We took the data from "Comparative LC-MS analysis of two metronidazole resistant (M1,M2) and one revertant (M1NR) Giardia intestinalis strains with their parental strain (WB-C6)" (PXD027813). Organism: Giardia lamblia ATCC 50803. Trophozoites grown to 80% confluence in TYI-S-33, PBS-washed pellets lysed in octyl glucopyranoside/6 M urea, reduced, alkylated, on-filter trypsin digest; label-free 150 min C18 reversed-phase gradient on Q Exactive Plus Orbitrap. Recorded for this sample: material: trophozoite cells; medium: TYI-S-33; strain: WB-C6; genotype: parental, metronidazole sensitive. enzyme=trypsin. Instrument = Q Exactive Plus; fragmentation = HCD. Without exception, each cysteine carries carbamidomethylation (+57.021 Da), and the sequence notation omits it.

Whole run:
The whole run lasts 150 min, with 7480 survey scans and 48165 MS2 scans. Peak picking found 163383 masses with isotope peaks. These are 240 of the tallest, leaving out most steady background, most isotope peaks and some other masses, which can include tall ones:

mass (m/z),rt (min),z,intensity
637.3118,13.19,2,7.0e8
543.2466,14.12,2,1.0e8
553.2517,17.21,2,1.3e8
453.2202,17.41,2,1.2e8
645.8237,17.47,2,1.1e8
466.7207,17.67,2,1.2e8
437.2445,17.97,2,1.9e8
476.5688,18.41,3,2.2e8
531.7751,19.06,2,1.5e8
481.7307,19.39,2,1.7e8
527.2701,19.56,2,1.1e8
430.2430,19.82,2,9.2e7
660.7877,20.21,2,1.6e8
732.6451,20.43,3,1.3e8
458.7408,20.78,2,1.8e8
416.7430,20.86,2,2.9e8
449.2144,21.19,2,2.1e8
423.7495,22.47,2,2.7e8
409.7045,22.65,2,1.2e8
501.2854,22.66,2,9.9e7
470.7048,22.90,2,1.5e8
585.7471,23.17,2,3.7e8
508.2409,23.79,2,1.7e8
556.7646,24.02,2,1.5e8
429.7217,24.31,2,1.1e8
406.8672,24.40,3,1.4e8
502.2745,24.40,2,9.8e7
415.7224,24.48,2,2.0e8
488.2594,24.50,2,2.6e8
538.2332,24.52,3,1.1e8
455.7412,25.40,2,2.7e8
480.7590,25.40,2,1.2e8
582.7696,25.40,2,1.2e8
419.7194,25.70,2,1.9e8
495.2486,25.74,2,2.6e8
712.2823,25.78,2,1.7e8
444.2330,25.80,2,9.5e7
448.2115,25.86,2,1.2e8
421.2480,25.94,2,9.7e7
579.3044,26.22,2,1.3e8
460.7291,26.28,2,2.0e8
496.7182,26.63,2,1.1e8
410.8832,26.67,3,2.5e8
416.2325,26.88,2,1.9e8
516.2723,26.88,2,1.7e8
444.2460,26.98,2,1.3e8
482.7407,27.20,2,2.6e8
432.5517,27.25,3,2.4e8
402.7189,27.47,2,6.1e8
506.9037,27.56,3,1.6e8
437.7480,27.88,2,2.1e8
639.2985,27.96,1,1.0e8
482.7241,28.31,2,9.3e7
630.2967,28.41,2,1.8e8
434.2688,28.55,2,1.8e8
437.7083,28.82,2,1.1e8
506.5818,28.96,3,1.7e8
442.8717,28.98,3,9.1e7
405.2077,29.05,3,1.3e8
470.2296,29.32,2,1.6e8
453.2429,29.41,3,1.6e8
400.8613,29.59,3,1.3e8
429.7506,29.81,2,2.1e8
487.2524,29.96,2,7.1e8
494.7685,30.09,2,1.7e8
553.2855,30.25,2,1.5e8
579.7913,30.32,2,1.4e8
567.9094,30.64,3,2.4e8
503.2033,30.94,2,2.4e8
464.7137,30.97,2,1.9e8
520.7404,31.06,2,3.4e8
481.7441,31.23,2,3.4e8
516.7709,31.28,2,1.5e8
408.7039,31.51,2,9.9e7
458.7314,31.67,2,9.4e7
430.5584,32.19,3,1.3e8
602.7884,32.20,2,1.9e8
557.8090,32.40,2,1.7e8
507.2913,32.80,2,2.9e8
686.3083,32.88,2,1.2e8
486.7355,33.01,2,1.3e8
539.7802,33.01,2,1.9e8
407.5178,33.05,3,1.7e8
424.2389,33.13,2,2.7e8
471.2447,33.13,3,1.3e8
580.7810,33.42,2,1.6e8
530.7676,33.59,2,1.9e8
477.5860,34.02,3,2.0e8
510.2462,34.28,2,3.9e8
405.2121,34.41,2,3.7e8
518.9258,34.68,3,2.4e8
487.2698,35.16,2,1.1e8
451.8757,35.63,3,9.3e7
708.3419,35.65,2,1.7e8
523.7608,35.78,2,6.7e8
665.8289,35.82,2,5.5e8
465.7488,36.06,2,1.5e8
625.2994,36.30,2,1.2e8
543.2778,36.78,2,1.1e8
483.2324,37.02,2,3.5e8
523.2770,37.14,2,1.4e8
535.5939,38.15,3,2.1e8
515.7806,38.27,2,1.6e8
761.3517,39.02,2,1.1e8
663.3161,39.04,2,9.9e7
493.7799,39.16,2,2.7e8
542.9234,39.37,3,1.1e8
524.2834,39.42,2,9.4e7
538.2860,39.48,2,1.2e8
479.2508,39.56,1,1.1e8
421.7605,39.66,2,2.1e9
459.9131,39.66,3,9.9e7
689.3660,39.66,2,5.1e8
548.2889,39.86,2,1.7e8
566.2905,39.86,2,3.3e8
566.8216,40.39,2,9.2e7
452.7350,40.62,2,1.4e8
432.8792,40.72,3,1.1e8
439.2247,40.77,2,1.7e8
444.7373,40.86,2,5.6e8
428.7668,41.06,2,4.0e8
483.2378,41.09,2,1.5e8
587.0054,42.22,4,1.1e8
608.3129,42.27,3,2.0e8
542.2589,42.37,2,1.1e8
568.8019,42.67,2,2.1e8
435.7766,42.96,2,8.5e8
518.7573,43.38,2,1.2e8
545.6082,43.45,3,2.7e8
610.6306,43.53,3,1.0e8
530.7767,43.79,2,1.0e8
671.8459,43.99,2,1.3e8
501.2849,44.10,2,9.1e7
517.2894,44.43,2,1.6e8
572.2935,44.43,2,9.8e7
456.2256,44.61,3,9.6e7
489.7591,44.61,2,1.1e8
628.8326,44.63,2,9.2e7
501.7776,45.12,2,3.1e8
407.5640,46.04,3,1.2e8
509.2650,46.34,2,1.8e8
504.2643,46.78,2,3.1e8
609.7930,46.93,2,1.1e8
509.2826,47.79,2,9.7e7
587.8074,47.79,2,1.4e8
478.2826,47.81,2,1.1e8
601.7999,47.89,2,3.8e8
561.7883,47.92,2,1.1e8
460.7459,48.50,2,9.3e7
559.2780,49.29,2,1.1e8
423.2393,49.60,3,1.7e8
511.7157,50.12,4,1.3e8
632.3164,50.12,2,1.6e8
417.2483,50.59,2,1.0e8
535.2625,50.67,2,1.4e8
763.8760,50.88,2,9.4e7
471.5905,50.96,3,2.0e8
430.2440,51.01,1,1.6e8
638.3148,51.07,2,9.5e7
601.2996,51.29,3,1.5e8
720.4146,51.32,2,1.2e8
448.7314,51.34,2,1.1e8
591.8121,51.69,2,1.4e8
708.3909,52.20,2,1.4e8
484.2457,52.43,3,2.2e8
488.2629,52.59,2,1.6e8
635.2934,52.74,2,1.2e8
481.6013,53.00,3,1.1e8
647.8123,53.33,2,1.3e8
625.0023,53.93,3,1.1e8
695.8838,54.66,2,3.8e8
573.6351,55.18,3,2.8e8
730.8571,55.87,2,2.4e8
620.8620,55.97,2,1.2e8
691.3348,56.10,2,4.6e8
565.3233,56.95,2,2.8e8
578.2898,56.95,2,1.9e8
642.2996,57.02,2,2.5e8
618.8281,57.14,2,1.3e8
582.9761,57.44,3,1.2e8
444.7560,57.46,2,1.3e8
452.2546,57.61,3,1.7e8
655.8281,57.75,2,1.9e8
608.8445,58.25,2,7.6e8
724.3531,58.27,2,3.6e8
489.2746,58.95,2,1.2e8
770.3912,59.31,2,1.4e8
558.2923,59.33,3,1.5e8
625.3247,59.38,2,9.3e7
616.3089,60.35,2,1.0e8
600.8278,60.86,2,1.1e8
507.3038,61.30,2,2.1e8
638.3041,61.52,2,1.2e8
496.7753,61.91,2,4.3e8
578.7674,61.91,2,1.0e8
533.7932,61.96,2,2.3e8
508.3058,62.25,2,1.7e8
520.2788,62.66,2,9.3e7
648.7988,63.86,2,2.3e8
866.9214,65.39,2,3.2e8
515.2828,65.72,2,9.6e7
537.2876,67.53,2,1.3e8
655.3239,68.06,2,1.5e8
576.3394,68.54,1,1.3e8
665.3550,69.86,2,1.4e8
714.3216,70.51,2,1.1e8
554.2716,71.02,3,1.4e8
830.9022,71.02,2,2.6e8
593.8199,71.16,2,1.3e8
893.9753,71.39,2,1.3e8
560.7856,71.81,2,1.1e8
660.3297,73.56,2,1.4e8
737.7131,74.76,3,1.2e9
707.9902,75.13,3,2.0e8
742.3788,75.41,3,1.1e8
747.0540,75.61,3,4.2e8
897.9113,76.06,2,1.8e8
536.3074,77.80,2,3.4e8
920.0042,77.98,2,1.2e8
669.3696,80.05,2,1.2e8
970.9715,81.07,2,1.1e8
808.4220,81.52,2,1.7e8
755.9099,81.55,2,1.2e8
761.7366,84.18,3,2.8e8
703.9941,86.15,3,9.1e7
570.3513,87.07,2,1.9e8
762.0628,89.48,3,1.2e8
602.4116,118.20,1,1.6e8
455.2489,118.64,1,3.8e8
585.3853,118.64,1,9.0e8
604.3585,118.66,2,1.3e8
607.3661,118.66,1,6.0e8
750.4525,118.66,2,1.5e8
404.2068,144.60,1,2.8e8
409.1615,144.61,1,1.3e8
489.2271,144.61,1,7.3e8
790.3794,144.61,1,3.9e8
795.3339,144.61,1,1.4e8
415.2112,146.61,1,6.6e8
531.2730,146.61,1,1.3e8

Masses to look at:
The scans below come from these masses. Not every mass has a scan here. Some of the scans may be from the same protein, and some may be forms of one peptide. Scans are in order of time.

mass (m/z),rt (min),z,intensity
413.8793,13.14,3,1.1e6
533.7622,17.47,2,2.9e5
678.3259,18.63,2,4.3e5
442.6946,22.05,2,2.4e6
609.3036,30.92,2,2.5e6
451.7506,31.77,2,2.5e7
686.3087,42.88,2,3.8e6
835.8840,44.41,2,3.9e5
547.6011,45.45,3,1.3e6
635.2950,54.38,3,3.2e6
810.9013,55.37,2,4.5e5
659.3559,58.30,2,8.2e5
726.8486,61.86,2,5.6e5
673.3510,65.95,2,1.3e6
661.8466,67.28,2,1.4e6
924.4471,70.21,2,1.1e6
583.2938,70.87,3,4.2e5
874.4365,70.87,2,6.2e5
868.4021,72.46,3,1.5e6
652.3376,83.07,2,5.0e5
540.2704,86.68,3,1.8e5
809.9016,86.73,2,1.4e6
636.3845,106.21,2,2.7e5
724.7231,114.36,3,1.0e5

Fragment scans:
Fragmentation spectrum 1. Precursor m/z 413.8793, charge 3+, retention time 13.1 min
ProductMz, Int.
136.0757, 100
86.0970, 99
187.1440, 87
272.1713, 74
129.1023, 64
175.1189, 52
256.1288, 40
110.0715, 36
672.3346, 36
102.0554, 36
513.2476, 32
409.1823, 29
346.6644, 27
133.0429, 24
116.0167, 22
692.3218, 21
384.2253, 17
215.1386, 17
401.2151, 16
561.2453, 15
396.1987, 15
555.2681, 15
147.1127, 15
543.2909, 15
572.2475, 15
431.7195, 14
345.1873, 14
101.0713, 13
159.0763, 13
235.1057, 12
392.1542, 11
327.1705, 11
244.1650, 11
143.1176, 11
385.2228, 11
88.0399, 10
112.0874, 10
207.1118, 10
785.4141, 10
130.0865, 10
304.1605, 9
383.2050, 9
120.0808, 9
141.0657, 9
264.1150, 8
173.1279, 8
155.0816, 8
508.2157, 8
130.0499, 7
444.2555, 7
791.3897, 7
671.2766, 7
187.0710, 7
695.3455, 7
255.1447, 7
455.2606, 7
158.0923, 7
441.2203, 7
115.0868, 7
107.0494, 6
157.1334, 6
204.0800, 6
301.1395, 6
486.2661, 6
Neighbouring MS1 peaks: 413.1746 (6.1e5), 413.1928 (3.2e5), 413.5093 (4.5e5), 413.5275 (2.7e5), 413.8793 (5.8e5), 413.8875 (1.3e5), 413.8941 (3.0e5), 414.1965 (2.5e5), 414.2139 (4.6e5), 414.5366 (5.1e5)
Possible peptides: {"TLYAVHNHER": "99%"}
Identified fragments:
86.0970	imm L/I
102.0554	imm E
110.0715	imm H
112.0874	imm R-NH3
136.0757	imm Y
158.0923	y1-NH3
175.1189	y1
187.1440	a2
207.1118	internal YA-CO
215.1386	b2
235.1057	internal YA
304.1605	y2
346.6644	y5++
396.1987	y6++
431.7195	y7++
441.2203	y3
513.2476	y8++
555.2681	y4
692.3218	y5
791.3897	y6

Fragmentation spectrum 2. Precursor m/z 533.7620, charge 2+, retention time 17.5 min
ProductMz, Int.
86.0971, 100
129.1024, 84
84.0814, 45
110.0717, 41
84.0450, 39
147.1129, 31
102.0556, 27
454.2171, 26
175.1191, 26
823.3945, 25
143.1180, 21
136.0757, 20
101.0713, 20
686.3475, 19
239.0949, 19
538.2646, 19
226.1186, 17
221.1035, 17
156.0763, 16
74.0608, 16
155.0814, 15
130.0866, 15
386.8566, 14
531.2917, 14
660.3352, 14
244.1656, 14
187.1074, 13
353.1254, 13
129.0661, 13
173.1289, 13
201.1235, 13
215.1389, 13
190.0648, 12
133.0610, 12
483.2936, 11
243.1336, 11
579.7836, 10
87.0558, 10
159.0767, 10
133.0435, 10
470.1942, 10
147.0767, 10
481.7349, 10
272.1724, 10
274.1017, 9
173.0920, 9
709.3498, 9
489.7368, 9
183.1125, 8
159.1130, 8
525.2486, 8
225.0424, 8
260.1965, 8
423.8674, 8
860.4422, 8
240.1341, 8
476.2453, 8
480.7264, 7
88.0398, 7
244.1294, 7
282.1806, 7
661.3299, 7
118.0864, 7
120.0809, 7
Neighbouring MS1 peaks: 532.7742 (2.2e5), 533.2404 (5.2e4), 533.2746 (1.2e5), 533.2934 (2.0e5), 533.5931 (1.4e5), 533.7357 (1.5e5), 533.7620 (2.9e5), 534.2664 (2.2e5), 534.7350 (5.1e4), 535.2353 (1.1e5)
Possible peptides: {"DKNEEIYR": "99%"}
Identified fragments:
84.0450	imm E-H2O
84.0814	imm K-NH3
86.0971	imm L/I
87.0558	imm N
88.0398	a1
102.0556	imm E
136.0757	imm Y
175.1191	y1
226.1186	b2-H2O
244.1294	b2
476.2453	y7++
525.2486	p-NH3++
709.3498	y5
823.3945	y6

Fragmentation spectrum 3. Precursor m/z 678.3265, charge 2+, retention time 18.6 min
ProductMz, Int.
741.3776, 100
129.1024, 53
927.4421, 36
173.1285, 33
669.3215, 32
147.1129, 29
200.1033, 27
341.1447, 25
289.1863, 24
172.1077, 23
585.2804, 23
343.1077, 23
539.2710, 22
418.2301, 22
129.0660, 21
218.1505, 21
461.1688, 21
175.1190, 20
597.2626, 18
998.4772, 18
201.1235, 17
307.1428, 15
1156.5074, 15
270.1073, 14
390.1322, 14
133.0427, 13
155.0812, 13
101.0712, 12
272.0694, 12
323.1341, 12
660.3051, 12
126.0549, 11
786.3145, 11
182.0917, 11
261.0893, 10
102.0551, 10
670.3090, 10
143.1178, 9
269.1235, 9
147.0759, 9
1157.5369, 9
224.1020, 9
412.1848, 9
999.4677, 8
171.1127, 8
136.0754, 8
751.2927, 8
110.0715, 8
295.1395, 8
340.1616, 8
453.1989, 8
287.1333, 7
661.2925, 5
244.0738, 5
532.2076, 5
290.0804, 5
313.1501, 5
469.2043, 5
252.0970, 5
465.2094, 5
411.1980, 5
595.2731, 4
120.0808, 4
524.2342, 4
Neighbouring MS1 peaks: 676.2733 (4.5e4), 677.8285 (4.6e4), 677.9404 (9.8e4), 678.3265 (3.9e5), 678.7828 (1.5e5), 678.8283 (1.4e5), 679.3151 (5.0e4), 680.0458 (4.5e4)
Possible peptides: {"QASAAGEPPEEAAK": "99%"}
Identified fragments:
101.0712	a1
102.0551	imm E
129.0660	internal AG
129.1024	y1-H2O
147.1129	y1
172.1077	a2
182.0917	b2-H2O
200.1033	b2
201.1235	y2-NH3
218.1505	y2
269.1235	b3-H2O
270.1073	b3-NH3
287.1333	b3
289.1863	y3
340.1616	b4-H2O
341.1447	b4-NH3
411.1980	b5-H2O
412.1848	b5-NH3
418.2301	y4
453.1989	internal EPPE
469.2043	b6-NH3
524.2342	internal PPEEA
595.2731	internal PPEEAA
597.2626	b7-H2O
669.3215	p-H2O++
741.3776	y7
927.4421	y9
998.4772	y10

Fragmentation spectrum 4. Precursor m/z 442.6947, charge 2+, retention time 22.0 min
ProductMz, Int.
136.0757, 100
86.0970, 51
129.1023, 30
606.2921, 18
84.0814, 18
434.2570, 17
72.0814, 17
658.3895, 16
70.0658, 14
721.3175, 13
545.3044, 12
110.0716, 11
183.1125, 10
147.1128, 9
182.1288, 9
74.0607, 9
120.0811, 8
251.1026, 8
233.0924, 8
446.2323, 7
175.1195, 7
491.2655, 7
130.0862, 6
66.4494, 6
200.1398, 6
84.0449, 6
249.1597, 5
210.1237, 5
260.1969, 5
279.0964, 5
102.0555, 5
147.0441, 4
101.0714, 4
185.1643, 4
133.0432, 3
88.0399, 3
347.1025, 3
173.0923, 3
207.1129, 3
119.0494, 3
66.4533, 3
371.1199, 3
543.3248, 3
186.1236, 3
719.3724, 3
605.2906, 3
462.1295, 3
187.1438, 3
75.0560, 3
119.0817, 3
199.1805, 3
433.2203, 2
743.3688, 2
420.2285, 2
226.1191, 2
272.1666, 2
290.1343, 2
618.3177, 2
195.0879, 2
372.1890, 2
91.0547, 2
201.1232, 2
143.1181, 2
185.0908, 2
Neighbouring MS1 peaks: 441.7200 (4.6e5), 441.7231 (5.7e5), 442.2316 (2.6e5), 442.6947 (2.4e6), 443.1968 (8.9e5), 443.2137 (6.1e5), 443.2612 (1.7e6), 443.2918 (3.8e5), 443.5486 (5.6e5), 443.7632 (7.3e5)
Possible peptides: {"YDDACIK": "99%"}
Identified fragments:
84.0814	imm K-NH3
86.0970	imm L/I
88.0399	imm D
129.1023	y1-H2O
130.0862	y1-NH3
133.0432	imm C(cam)
136.0757	imm Y
147.1128	y1
251.1026	a2
260.1969	y2
279.0964	b2
347.1025	internal DAC
420.2285	y3
462.1295	internal DDAC
491.2655	y4
606.2921	y5
721.3175	y6

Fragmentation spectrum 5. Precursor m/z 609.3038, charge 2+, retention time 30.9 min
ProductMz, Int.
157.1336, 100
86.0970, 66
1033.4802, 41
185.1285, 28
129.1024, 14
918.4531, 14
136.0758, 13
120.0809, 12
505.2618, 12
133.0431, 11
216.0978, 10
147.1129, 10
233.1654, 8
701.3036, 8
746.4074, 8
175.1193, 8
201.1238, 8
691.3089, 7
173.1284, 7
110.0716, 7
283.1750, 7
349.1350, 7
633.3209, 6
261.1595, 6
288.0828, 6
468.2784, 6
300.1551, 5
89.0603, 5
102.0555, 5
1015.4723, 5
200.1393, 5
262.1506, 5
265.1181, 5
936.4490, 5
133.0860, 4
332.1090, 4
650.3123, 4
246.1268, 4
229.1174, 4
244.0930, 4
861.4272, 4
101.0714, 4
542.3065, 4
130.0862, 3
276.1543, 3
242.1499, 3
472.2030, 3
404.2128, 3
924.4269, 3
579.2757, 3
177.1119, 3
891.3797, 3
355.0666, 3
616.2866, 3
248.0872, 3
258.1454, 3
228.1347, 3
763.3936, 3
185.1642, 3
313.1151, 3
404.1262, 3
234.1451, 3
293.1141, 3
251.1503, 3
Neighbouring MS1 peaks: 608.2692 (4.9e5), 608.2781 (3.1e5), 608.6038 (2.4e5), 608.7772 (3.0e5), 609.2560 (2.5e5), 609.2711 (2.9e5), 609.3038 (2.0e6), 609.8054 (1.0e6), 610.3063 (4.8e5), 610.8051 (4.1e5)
Possible peptides: {"AIDGDLQTQEK": "99%"}
Identified fragments:
86.0970	imm L/I
101.0714	imm Q
102.0555	imm E
129.1024	y1-H2O
130.0862	y1-NH3
147.1129	y1
157.1336	a2
185.1285	b2
201.1238	internal ID-CO
229.1174	internal ID
242.1499	internal LQ
258.1454	y2-H2O
276.1543	y2
288.0828	internal DGD
300.1551	b3
404.2128	y3
472.2030	b5
505.2618	y4
633.3209	y5
746.4074	y6
861.4272	y7
918.4531	y8
1015.4723	y9-H2O
1033.4802	y9

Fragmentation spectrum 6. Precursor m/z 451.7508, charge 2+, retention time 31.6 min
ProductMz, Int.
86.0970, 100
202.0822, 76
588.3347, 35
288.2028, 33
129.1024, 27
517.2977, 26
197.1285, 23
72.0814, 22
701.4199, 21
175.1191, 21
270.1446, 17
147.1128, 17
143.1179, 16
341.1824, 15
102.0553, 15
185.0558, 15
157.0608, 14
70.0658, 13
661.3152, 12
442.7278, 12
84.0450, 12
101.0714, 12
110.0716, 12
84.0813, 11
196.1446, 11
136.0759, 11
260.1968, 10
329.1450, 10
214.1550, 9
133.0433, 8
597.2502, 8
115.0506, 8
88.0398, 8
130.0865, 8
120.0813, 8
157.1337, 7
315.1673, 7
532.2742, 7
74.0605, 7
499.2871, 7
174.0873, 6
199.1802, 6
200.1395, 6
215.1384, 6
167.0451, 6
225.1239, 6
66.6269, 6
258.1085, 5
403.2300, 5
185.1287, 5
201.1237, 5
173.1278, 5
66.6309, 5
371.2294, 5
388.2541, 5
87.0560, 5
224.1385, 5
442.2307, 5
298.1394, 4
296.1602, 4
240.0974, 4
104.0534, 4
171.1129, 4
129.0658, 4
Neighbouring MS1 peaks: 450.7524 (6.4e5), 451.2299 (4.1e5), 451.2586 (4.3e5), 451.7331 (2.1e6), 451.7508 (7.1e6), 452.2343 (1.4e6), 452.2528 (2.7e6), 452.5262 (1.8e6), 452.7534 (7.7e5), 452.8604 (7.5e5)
Possible peptides: {"KLEELDR": "70%"}
Identified fragments:
84.0450	imm E-H2O
84.0813	imm K-NH3
86.0970	imm L/I
88.0398	imm D
102.0553	imm E
175.1191	y1
371.2294	b3
403.2300	y3
532.2742	y4
661.3152	y5

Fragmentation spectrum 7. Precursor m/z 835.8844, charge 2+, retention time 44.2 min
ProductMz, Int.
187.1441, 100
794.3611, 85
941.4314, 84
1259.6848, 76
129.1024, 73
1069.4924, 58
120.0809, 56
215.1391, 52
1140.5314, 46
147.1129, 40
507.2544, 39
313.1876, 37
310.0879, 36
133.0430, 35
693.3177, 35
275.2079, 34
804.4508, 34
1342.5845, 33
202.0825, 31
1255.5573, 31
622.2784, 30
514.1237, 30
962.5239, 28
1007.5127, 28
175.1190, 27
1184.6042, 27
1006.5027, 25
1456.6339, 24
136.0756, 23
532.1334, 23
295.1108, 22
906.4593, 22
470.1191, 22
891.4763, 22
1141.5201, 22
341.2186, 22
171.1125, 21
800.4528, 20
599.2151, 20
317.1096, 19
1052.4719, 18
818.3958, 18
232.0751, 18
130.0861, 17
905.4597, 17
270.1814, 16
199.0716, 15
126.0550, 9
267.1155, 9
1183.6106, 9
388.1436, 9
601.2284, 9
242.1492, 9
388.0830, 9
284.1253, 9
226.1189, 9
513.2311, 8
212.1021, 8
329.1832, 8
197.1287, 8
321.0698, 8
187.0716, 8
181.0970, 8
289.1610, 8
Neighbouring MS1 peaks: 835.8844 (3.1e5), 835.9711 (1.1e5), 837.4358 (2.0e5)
Possible peptides: {"TLNSDAQFTADTSGSR": "99%"}
Identified fragments:
120.0809	imm F
175.1190	y1
187.0716	internal DA
187.1441	a2
197.1287	b2-H2O
202.0825	internal NS
215.1391	b2
317.1096	internal NSD
329.1832	b3
388.1436	internal NSDA
507.2544	y5
513.2311	b5-H2O
622.2784	y6
693.3177	y7
794.3611	y8
941.4314	y9
1052.4719	y10-NH3
1069.4924	y10
1140.5314	y11
1255.5573	y12
1342.5845	y13
1456.6339	y14

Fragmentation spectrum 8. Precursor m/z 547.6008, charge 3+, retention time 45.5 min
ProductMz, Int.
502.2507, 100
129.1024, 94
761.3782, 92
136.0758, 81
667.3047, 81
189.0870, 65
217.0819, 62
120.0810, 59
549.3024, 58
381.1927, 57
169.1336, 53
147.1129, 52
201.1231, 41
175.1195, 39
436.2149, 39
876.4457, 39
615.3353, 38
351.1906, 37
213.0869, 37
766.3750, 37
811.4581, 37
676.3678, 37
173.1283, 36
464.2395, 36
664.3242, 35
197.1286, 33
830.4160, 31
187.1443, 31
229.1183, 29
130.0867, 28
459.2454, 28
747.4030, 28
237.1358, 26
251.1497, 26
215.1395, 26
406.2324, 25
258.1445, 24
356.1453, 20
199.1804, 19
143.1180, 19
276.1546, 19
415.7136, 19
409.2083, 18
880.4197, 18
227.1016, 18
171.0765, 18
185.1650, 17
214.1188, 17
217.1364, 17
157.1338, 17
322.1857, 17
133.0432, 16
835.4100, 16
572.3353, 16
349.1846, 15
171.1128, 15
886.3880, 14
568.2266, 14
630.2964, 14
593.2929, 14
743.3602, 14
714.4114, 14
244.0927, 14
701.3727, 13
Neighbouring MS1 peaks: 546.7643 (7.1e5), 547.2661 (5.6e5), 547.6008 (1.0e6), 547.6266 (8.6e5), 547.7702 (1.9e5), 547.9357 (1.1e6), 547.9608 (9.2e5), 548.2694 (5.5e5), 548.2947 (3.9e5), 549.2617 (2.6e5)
Possible peptides: {"VHDSLDVNPDLSSSR": "99%"}
Identified fragments:
175.1195	y1
237.1358	b2
349.1846	y3
381.1927	y7++
436.2149	y4
549.3024	y5
593.2929	y11-NH3++
664.3242	y6
667.3047	b6
743.3602	y7-H2O
761.3782	y7
766.3750	b7
880.4197	b8
Probable second peptide in the scan: LHAHLEEPVLPEEK (3+), giving y1 147.1129, b2 251.1497, y2 276.1546, b3 322.1857, b4 459.2454, y4 502.2507, b5 572.3353, y5 615.3353, b6 701.3727, y7 811.4581, b7 830.4160

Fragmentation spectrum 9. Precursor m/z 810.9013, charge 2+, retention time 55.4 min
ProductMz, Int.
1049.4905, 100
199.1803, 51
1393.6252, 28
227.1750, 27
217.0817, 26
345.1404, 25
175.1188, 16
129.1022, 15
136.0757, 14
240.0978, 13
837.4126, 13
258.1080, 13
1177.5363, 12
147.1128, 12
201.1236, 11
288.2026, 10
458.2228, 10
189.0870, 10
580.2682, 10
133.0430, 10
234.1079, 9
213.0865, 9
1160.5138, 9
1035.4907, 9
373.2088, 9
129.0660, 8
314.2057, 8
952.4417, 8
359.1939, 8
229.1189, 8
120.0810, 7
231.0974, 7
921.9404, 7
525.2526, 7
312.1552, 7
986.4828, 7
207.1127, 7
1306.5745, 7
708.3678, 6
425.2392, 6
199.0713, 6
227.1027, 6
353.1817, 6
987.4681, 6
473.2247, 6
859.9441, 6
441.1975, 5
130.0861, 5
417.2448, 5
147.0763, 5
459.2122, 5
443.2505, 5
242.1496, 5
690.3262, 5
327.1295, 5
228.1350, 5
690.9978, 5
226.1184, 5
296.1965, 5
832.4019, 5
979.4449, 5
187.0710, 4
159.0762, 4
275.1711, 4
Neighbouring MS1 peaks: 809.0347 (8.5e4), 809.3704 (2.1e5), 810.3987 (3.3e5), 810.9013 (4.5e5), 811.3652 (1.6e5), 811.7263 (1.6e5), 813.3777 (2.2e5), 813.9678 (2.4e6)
Possible peptides: {"LISEQPDEQYEIR via the M+1 peak": "99%"}
Identified fragments:
136.0757	imm Y
175.1188	y1
189.0870	internal SE-CO
199.0713	internal SE-H2O
199.1803	a2
201.1236	internal IS
213.0865	internal PD
217.0817	internal SE
226.1184	internal QP
227.1750	b2
240.0978	internal EQ-H2O
258.1080	internal EQ
288.2026	y2
296.1965	b3-H2O
314.2057	b3
327.1295	internal SEQ-H2O
345.1404	internal SEQ
417.2448	y3
425.2392	b4-H2O
443.2505	b4
458.2228	internal ISEQ
525.2526	y8++
580.2682	y9-H2O++
708.3678	y5
837.4126	y6
952.4417	y7
1049.4905	y8
1160.5138	y9-NH3
1177.5363	y9
1393.6252	y11

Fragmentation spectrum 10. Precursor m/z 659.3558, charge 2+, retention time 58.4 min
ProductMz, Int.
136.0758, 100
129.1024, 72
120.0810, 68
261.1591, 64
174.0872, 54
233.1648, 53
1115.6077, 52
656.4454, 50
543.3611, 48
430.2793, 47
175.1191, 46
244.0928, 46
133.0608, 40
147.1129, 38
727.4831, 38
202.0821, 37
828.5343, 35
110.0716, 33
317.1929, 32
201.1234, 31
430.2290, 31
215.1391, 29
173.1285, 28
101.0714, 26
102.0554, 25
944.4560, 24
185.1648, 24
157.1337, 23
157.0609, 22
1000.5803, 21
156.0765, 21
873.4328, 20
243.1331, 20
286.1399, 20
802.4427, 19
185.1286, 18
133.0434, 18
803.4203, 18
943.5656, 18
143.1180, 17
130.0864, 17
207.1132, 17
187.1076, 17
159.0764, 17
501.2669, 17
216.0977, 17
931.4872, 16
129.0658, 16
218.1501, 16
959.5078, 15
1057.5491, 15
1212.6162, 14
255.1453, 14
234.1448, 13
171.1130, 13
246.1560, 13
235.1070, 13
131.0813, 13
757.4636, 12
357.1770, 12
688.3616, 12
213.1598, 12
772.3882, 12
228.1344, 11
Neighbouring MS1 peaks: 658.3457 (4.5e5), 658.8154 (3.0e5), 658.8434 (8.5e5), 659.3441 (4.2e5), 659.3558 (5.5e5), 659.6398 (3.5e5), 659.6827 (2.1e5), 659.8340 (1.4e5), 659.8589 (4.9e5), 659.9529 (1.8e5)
Possible peptides: {"IFIATDGVAPDAK": "99%"}
Identified fragments:
120.0810	imm F
129.1024	y1-H2O
130.0864	y1-NH3
147.1129	y1
201.1234	y2-NH3
218.1501	y2
228.1344	internal GVA
233.1648	a2
261.1591	b2
430.2290	y4
501.2669	y5
772.3882	y8
873.4328	y9
1057.5491	y11

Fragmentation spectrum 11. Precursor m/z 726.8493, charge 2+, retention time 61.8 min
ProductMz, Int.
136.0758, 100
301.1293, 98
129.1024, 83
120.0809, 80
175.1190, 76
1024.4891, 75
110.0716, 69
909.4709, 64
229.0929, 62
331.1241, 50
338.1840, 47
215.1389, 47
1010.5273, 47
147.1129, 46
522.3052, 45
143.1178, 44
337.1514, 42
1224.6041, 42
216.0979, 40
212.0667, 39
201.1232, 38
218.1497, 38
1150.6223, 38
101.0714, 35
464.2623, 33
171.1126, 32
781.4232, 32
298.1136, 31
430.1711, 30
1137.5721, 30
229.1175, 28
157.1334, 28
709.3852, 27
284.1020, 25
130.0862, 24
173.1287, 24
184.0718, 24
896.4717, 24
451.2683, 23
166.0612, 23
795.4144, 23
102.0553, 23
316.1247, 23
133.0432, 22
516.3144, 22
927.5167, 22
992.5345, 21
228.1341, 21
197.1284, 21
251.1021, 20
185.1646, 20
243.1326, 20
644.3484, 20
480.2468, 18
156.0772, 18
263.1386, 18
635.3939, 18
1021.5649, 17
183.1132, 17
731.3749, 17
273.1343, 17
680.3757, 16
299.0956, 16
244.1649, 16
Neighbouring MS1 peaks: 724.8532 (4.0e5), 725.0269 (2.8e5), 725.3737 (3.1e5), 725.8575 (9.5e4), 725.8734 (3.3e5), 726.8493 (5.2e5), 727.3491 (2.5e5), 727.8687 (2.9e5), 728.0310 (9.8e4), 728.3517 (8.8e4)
Possible peptides: {"NNSLDNCIAIYR": "99%"}
Identified fragments:
133.0432	imm C(cam)
136.0758	imm Y
175.1190	y1
212.0667	b2-NH3
229.0929	b2
298.1136	b3-H2O
299.0956	b3-NH3
316.1247	b3
338.1840	y2
451.2683	y3
522.3052	y4
635.3939	y5
795.4144	y6
909.4709	y7
1024.4891	y8
1137.5721	y9
1224.6041	y10

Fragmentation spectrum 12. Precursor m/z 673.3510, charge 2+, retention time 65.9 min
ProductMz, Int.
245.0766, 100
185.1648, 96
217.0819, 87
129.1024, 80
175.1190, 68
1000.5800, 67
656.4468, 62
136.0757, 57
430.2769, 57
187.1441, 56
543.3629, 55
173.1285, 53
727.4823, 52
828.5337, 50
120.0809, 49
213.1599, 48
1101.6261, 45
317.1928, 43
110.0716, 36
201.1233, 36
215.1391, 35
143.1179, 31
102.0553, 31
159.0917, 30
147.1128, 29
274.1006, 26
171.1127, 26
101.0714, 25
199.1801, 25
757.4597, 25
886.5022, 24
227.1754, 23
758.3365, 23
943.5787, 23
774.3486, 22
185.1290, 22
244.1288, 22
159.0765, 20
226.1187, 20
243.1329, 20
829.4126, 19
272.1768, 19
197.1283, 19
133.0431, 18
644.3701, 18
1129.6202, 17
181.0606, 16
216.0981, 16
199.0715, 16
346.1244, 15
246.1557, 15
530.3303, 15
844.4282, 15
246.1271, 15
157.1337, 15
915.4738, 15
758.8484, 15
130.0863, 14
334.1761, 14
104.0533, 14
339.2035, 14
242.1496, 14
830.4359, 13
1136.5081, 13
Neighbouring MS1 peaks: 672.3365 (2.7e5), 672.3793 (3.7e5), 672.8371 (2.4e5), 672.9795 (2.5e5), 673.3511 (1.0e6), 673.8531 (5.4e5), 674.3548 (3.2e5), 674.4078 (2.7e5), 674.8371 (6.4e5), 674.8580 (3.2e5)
Possible peptides: {"DETGDTALIIAAR": "99%"}
Identified fragments:
102.0553	imm E
175.1190	y1
217.0819	a2
245.0766	b2
246.1557	y2
317.1928	y3
346.1244	b3
430.2769	y4
543.3629	y5
656.4468	y6
727.4823	y7
828.5337	y8
1000.5800	y10
1101.6261	y11

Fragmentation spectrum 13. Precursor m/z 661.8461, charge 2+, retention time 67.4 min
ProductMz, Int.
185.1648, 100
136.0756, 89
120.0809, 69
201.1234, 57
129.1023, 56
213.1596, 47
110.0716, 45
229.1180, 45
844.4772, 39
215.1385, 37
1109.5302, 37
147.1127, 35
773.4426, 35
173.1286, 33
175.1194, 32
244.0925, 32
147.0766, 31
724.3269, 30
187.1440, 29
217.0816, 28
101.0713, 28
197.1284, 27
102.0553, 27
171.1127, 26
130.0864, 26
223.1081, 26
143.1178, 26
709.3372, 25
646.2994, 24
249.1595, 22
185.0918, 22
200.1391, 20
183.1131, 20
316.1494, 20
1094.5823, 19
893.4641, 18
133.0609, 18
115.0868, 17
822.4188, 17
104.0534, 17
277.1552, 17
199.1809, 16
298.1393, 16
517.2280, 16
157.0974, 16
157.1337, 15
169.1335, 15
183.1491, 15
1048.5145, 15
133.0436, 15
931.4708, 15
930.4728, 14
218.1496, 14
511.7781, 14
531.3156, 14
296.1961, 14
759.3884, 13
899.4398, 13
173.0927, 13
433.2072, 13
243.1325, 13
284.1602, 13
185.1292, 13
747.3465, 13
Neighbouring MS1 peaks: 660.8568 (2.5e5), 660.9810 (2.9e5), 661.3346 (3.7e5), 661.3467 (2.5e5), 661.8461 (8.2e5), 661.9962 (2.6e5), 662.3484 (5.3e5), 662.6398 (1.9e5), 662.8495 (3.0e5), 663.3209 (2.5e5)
Possible peptides: {"LDSYALELEAAK": "99%"}
Identified fragments:
102.0553	imm E
129.1023	y1-H2O
130.0864	y1-NH3
136.0756	imm Y
147.1127	y1
200.1391	y2-H2O
201.1234	a2
218.1496	y2
229.1180	b2
298.1393	b3-H2O
316.1494	b3
531.3156	y5
773.4426	y7
844.4772	y8
1094.5823	y10

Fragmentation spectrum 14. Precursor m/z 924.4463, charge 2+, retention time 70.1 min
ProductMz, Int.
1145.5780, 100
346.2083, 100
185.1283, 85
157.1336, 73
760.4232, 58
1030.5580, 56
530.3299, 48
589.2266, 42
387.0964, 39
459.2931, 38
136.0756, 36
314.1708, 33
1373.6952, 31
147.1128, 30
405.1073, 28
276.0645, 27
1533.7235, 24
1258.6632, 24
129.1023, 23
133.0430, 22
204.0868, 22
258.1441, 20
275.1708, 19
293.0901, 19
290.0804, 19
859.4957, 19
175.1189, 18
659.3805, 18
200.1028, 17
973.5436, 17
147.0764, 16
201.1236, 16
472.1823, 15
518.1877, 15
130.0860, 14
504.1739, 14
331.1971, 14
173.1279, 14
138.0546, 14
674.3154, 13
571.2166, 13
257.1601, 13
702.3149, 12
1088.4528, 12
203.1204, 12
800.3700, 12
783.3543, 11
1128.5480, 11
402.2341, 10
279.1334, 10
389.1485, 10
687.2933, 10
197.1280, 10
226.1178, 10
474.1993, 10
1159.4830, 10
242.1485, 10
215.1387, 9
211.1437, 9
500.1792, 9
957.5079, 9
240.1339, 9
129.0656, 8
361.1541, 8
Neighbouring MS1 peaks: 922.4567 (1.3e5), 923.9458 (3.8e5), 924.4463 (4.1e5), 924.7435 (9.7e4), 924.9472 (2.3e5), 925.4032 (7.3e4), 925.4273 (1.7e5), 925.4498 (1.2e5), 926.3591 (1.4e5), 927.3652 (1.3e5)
Possible peptides: {"ALECDIDGNVTEAIAQK via the M+1 peak": "99%"}
Identified fragments:
129.1023	y1-H2O
130.0860	y1-NH3
133.0430	imm C(cam)
147.1128	y1
157.1336	a2
173.1279	internal VT-CO
185.1283	b2
200.1028	internal AQ
201.1236	internal VT
257.1601	y2-H2O
258.1441	y2-NH3
275.1708	y2
276.0645	internal CD
290.0804	internal EC
314.1708	b3
346.2083	y3
387.0964	internal ECD-H2O
389.1485	internal CDI
405.1073	internal ECD
459.2931	y4
474.1993	b4
504.1739	internal CDID
518.1877	internal LECD
530.3299	y5
571.2166	b5-H2O
589.2266	b5
659.3805	y6
674.3154	a6
702.3149	b6
760.4232	y7
859.4957	y8
973.5436	y9
1030.5580	y10
1128.5480	y11-NH3
1145.5780	y11
1258.6632	y12
1373.6952	y13
1533.7235	y14

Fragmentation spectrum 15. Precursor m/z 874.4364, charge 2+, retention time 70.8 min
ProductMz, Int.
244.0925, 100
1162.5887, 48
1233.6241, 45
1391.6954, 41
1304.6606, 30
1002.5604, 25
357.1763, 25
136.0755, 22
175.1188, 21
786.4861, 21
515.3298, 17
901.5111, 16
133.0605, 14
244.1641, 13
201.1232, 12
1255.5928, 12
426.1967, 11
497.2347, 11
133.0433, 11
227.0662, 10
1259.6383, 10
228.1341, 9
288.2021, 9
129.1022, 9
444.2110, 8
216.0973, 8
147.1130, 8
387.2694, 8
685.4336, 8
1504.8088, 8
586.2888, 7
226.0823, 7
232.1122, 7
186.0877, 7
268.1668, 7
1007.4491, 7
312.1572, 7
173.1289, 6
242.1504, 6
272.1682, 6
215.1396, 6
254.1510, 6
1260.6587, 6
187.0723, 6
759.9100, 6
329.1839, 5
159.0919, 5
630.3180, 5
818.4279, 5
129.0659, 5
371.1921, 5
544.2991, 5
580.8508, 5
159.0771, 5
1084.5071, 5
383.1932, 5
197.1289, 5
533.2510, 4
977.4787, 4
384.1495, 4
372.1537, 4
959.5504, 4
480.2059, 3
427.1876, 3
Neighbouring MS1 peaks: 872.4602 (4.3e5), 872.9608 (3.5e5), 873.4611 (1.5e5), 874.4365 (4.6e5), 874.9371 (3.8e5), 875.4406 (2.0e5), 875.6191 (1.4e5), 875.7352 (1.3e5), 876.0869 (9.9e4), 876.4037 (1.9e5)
Possible peptides: {"DQLSAACTDTGIQVLR": "99%"}
Identified fragments:
133.0433	imm C(cam)
159.0771	internal SA
173.1289	internal LS-CO
175.1188	y1
201.1232	internal LS
216.0973	a2
226.0823	b2-H2O
227.0662	b2-NH3
228.1341	internal QV
242.1504	internal QL
244.0925	b2
288.2021	y2
329.1839	a3
357.1763	b3
387.2694	y3
426.1967	b4-H2O
444.2110	b4
497.2347	b5-H2O
515.3298	y4
586.2888	b6
685.4336	y6
786.4861	y7
901.5111	y8
1002.5604	y9
1162.5887	y10
1233.6241	y11
1304.6606	y12
1391.6954	y13

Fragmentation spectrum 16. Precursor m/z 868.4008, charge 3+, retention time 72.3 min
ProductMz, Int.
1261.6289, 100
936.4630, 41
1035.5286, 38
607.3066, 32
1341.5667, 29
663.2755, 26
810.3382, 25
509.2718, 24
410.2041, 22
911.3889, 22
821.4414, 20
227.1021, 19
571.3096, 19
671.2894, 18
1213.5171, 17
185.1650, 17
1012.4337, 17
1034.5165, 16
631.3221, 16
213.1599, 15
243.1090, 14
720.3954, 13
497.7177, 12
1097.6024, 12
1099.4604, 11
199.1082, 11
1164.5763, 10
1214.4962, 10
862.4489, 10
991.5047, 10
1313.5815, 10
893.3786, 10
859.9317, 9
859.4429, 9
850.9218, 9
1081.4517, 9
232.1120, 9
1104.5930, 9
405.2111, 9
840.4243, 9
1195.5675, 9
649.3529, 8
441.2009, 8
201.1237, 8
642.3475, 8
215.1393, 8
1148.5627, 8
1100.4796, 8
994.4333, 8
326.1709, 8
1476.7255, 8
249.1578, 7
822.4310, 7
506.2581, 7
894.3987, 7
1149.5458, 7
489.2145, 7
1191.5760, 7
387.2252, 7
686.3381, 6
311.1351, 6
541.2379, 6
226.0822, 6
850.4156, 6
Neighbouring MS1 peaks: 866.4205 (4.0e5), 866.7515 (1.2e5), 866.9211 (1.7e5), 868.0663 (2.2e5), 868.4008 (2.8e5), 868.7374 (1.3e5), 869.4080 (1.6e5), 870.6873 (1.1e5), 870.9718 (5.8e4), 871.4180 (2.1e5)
Possible peptides: {"RDEFDFTTSNQPEVDTITTTER via the M+1 peak": "99%"}
Identified fragments:
199.1082	internal PE-CO
215.1393	internal TI
227.1021	internal PE
243.1090	internal NQ
326.1709	internal PEV
405.2111	y3
441.2009	internal PEVD
497.7177	b8-H2O++
506.2581	y4
509.2718	y9-H2O++
541.2379	b9-H2O++
607.3066	y5
631.3221	y11++
663.2755	b5
671.2894	b11++
686.3381	y12-H2O++
720.3954	y6
810.3382	b6
821.4414	y7
893.3786	b7-H2O
911.3889	b7
936.4630	y8
994.4333	b8-H2O
1012.4337	b8
1035.5286	y9
1081.4517	b9-H2O
1099.4604	b9
1164.5763	y10
1213.5171	b10
1261.6289	y11
1313.5815	a11
1341.5667	b11

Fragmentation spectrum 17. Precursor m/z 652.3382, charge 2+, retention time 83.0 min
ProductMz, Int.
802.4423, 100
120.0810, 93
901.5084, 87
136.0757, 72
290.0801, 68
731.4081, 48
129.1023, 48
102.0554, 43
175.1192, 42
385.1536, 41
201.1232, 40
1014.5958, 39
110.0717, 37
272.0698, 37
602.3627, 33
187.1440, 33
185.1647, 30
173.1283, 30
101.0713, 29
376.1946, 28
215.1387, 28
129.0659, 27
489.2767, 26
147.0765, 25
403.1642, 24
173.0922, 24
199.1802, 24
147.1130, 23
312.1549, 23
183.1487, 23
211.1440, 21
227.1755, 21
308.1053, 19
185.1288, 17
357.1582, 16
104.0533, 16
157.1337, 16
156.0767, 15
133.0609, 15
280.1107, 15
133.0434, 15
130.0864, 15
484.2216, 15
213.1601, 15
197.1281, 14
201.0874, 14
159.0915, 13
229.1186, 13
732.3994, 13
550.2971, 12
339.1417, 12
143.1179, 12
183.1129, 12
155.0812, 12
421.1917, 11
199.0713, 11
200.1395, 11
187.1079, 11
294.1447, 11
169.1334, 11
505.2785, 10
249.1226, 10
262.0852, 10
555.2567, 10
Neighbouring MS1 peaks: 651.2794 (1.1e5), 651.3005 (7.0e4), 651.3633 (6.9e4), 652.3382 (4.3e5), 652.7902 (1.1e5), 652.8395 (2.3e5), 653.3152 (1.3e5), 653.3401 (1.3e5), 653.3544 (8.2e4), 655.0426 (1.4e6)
Possible peptides: {"ECIVAELISNR": "99%"}
Identified fragments:
102.0554	a1
133.0434	imm C(cam)
175.1192	y1
262.0852	a2
272.0698	b2-H2O
290.0801	b2
376.1946	y3
385.1536	b3-H2O
403.1642	b3
484.2216	b4-H2O
489.2767	y4
555.2567	b5-H2O
602.3627	y5
731.4081	y6
802.4423	y7
901.5084	y8
1014.5958	y9

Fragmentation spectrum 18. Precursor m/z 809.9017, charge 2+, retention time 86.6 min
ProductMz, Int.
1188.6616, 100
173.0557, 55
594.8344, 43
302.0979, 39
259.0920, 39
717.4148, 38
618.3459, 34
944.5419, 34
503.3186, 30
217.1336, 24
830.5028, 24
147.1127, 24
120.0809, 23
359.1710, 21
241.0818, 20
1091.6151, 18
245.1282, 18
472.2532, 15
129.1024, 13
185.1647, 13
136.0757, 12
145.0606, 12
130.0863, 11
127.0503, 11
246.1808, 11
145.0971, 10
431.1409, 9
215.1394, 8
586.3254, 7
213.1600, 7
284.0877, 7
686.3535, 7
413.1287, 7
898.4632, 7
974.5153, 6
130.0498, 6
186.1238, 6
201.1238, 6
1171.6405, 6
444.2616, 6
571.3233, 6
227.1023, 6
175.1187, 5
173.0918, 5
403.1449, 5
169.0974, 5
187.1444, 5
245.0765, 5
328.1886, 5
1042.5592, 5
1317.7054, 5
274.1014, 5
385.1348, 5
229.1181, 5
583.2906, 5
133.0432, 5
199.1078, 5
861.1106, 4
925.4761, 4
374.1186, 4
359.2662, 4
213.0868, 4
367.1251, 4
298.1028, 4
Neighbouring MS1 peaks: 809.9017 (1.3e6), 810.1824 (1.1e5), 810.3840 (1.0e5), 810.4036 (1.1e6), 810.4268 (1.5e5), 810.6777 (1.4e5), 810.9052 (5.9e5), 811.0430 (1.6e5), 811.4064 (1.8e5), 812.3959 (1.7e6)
Possible peptides: {"GDEEPFNLVDGSLVK": "99%"}
Identified fragments:
120.0809	imm F
129.1024	y1-H2O
130.0863	y1-NH3
145.0606	a2
147.1127	y1
173.0557	b2
185.1647	internal LV-CO
199.1078	internal EP-CO
201.1238	internal SL
213.1600	internal LV
217.1336	internal PF-CO
227.1023	internal EP
241.0818	internal EE-H2O
245.0765	internal DE
245.1282	internal PF
246.1808	y2
259.0920	internal EE
274.1014	a3
284.0877	b3-H2O
302.0979	b3
328.1886	internal LVD
359.1710	internal PFN
359.2662	y3
374.1186	internal DEE
403.1449	a4
413.1287	b4-H2O
431.1409	b4
472.2532	internal PFNL
503.3186	y5
571.3233	internal PFNLV
586.3254	y11-NH3++
594.8344	y11++
618.3459	y6
686.3535	internal PFNLVD
717.4148	y7
830.5028	y8
944.5419	y9
1091.6151	y10
1171.6405	y11-NH3
1188.6616	y11
1317.7054	y12

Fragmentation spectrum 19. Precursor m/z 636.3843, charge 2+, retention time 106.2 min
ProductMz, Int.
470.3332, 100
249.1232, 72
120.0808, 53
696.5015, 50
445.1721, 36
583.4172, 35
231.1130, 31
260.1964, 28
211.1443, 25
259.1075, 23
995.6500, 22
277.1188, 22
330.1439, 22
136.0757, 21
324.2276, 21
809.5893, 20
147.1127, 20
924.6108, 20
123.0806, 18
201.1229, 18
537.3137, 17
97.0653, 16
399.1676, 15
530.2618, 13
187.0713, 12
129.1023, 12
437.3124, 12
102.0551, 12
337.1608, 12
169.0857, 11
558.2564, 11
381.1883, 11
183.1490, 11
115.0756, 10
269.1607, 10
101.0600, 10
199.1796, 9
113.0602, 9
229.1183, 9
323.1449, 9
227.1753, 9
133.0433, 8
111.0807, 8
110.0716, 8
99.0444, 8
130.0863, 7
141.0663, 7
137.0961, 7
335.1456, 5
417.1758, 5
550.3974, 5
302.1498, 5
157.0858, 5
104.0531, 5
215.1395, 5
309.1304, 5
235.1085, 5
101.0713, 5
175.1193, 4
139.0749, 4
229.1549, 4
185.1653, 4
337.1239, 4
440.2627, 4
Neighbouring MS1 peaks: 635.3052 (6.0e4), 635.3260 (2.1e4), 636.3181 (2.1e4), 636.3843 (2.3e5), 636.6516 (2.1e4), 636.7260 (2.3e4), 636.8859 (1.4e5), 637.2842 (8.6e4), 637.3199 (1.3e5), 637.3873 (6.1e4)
Possible peptides: {"EFADILLPIIK": "99%"}
Identified fragments:
102.0551	a1
120.0808	imm F
129.1023	y1-H2O
130.0863	y1-NH3
147.1127	y1
183.1490	internal LP-CO
187.0713	internal AD
199.1796	internal IL-CO
201.1229	internal DI-CO
211.1443	internal LP
227.1753	internal IL
229.1183	internal DI
249.1232	a2
259.1075	b2-H2O
260.1964	y2
277.1188	b2
324.2276	internal LLP
330.1439	b3-H2O
437.3124	internal ILLP
445.1721	b4-H2O
470.3332	y4
558.2564	b5-H2O
583.4172	y5
696.5015	y6
809.5893	y7
924.6108	y8
995.6500	y9

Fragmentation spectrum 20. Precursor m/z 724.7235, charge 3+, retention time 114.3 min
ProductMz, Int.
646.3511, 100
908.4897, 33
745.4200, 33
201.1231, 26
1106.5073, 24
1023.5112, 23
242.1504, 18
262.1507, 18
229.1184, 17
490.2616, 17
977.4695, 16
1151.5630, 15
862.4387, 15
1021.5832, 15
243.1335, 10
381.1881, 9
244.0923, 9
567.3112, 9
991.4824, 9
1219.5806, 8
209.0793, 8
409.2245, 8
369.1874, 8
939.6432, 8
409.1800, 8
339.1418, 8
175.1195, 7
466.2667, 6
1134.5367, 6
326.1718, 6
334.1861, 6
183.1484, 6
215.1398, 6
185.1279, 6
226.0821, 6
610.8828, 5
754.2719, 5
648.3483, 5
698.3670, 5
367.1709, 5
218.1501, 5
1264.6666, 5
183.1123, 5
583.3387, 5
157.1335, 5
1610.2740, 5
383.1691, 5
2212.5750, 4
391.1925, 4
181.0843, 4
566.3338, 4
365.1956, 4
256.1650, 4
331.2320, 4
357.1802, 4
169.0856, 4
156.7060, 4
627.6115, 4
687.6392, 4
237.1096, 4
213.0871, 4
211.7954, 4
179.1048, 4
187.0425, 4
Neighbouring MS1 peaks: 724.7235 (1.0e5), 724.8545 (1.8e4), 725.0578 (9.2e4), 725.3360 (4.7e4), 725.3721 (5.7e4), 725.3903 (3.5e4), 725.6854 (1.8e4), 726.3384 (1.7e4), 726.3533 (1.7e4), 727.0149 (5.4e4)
Possible peptides: {"ELLQVDPLLQDYVGVVESR": "99%"}
Identified fragments:
175.1195	y1
201.1231	internal VE-CO
213.0871	internal DP
215.1398	a2
229.1184	internal VE
242.1504	internal LQ
243.1335	b2
244.0923	internal QD
256.1650	internal VGV
262.1507	y2
326.1718	internal DPL
391.1925	y3
466.2667	b4-H2O
490.2616	y4
567.3112	internal PLLQD
583.3387	b5
646.3511	y6
698.3670	b6
745.4200	y7
908.4897	y8
1021.5832	b9
1023.5112	y9
1134.5367	y10-NH3
1151.5630	y10
1264.6666	b11

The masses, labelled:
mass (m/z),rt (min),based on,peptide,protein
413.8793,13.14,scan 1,TLYAVHNHER,"1,4-alpha-glucan branching enzyme (A8BTX4)"
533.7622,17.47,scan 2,DKNEEIYR,"1,4-alpha-glucan branching enzyme (A8BTX4)"
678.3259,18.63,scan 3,QASAAGEPPEEAAK,Ankyrin repeat protein 1 (A8BY44)
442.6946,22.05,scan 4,YDDACIK,Uncharacterized protein (A8BJP4)
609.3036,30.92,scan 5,AIDGDLQTQEK,Uncharacterized protein (A8BJP4)
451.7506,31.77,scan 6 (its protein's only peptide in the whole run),KLEELDR (uncertain),"Uncharacterized protein (A8B9Y1), if the peptide is right (rests on one peptide)"
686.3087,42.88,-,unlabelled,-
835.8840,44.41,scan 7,TLNSDAQFTADTSGSR,Uncharacterized protein (A8BJP4)
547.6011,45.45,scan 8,VHDSLDVNPDLSSSR,5'-3' exoribonuclease 2 (A0A644F697)
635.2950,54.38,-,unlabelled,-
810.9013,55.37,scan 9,LISEQPDEQYEIR via the M+1 peak,5'-3' exoribonuclease 2 (A0A644F697)
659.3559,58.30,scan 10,IFIATDGVAPDAK,5'-3' exoribonuclease 2 (A0A644F697)
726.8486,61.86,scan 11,NNSLDNCIAIYR,5'-3' exoribonuclease 2 (A0A644F697)
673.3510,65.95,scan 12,DETGDTALIIAAR,Ankyrin repeat protein 1 (A8BY44)
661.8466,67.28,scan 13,LDSYALELEAAK,Ankyrin repeat protein 1 (A8BY44)
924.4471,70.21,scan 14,ALECDIDGNVTEAIAQK via the M+1 peak,Ankyrin repeat protein 1 (A8BY44)
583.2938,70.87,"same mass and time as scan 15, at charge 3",DQLSAACTDTGIQVLR,Uncharacterized protein (A8BJP4)
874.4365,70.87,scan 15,DQLSAACTDTGIQVLR,Uncharacterized protein (A8BJP4)
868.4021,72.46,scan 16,RDEFDFTTSNQPEVDTITTTER via the M+1 peak,Uncharacterized protein (A8BJP4)
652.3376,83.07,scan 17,ECIVAELISNR,5'-3' exoribonuclease 2 (A0A644F697)
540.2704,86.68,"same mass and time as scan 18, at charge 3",GDEEPFNLVDGSLVK,Uncharacterized protein (A8BJP4)
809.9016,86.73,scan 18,GDEEPFNLVDGSLVK,Uncharacterized protein (A8BJP4)
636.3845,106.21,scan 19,EFADILLPIIK,"1,4-alpha-glucan branching enzyme (A8BTX4)"
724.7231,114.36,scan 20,ELLQVDPLLQDYVGVVESR,"1,4-alpha-glucan branching enzyme (A8BTX4)"

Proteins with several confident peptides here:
- Scans 1, 2, 19 and 20: 4 peptides of 1,4-alpha-glucan branching enzyme (GL50803_0015823, A8BTX4). These scans cover residues 19-37, 168-175, 180-189 and 251-261 of its 783 residues.
- Scans 3, 12, 13 and 14: 4 peptides of Ankyrin repeat protein 1 (GL50803_0014745, A8BY44). These scans cover residues 32-44, 346-362, 380-391 and 509-522 of its 619 residues.
- Scans 4, 5, 7, 15, 16 and 18: 6 peptides of Uncharacterized protein (GL50803_0016998, A8BJP4). These scans cover residues 99-114, 173-179, 390-405, 469-479, 525-539 and 564-585 of its 608 residues.
- Scans 8, 9, 10, 11 and 17: 5 peptides of 5'-3' exoribonuclease 2 (GL50803_00113365, A0A644F697). These scans cover residues 80-92, 298-308, 395-406, 1018-1030 and 1174-1188 of its 1956 residues.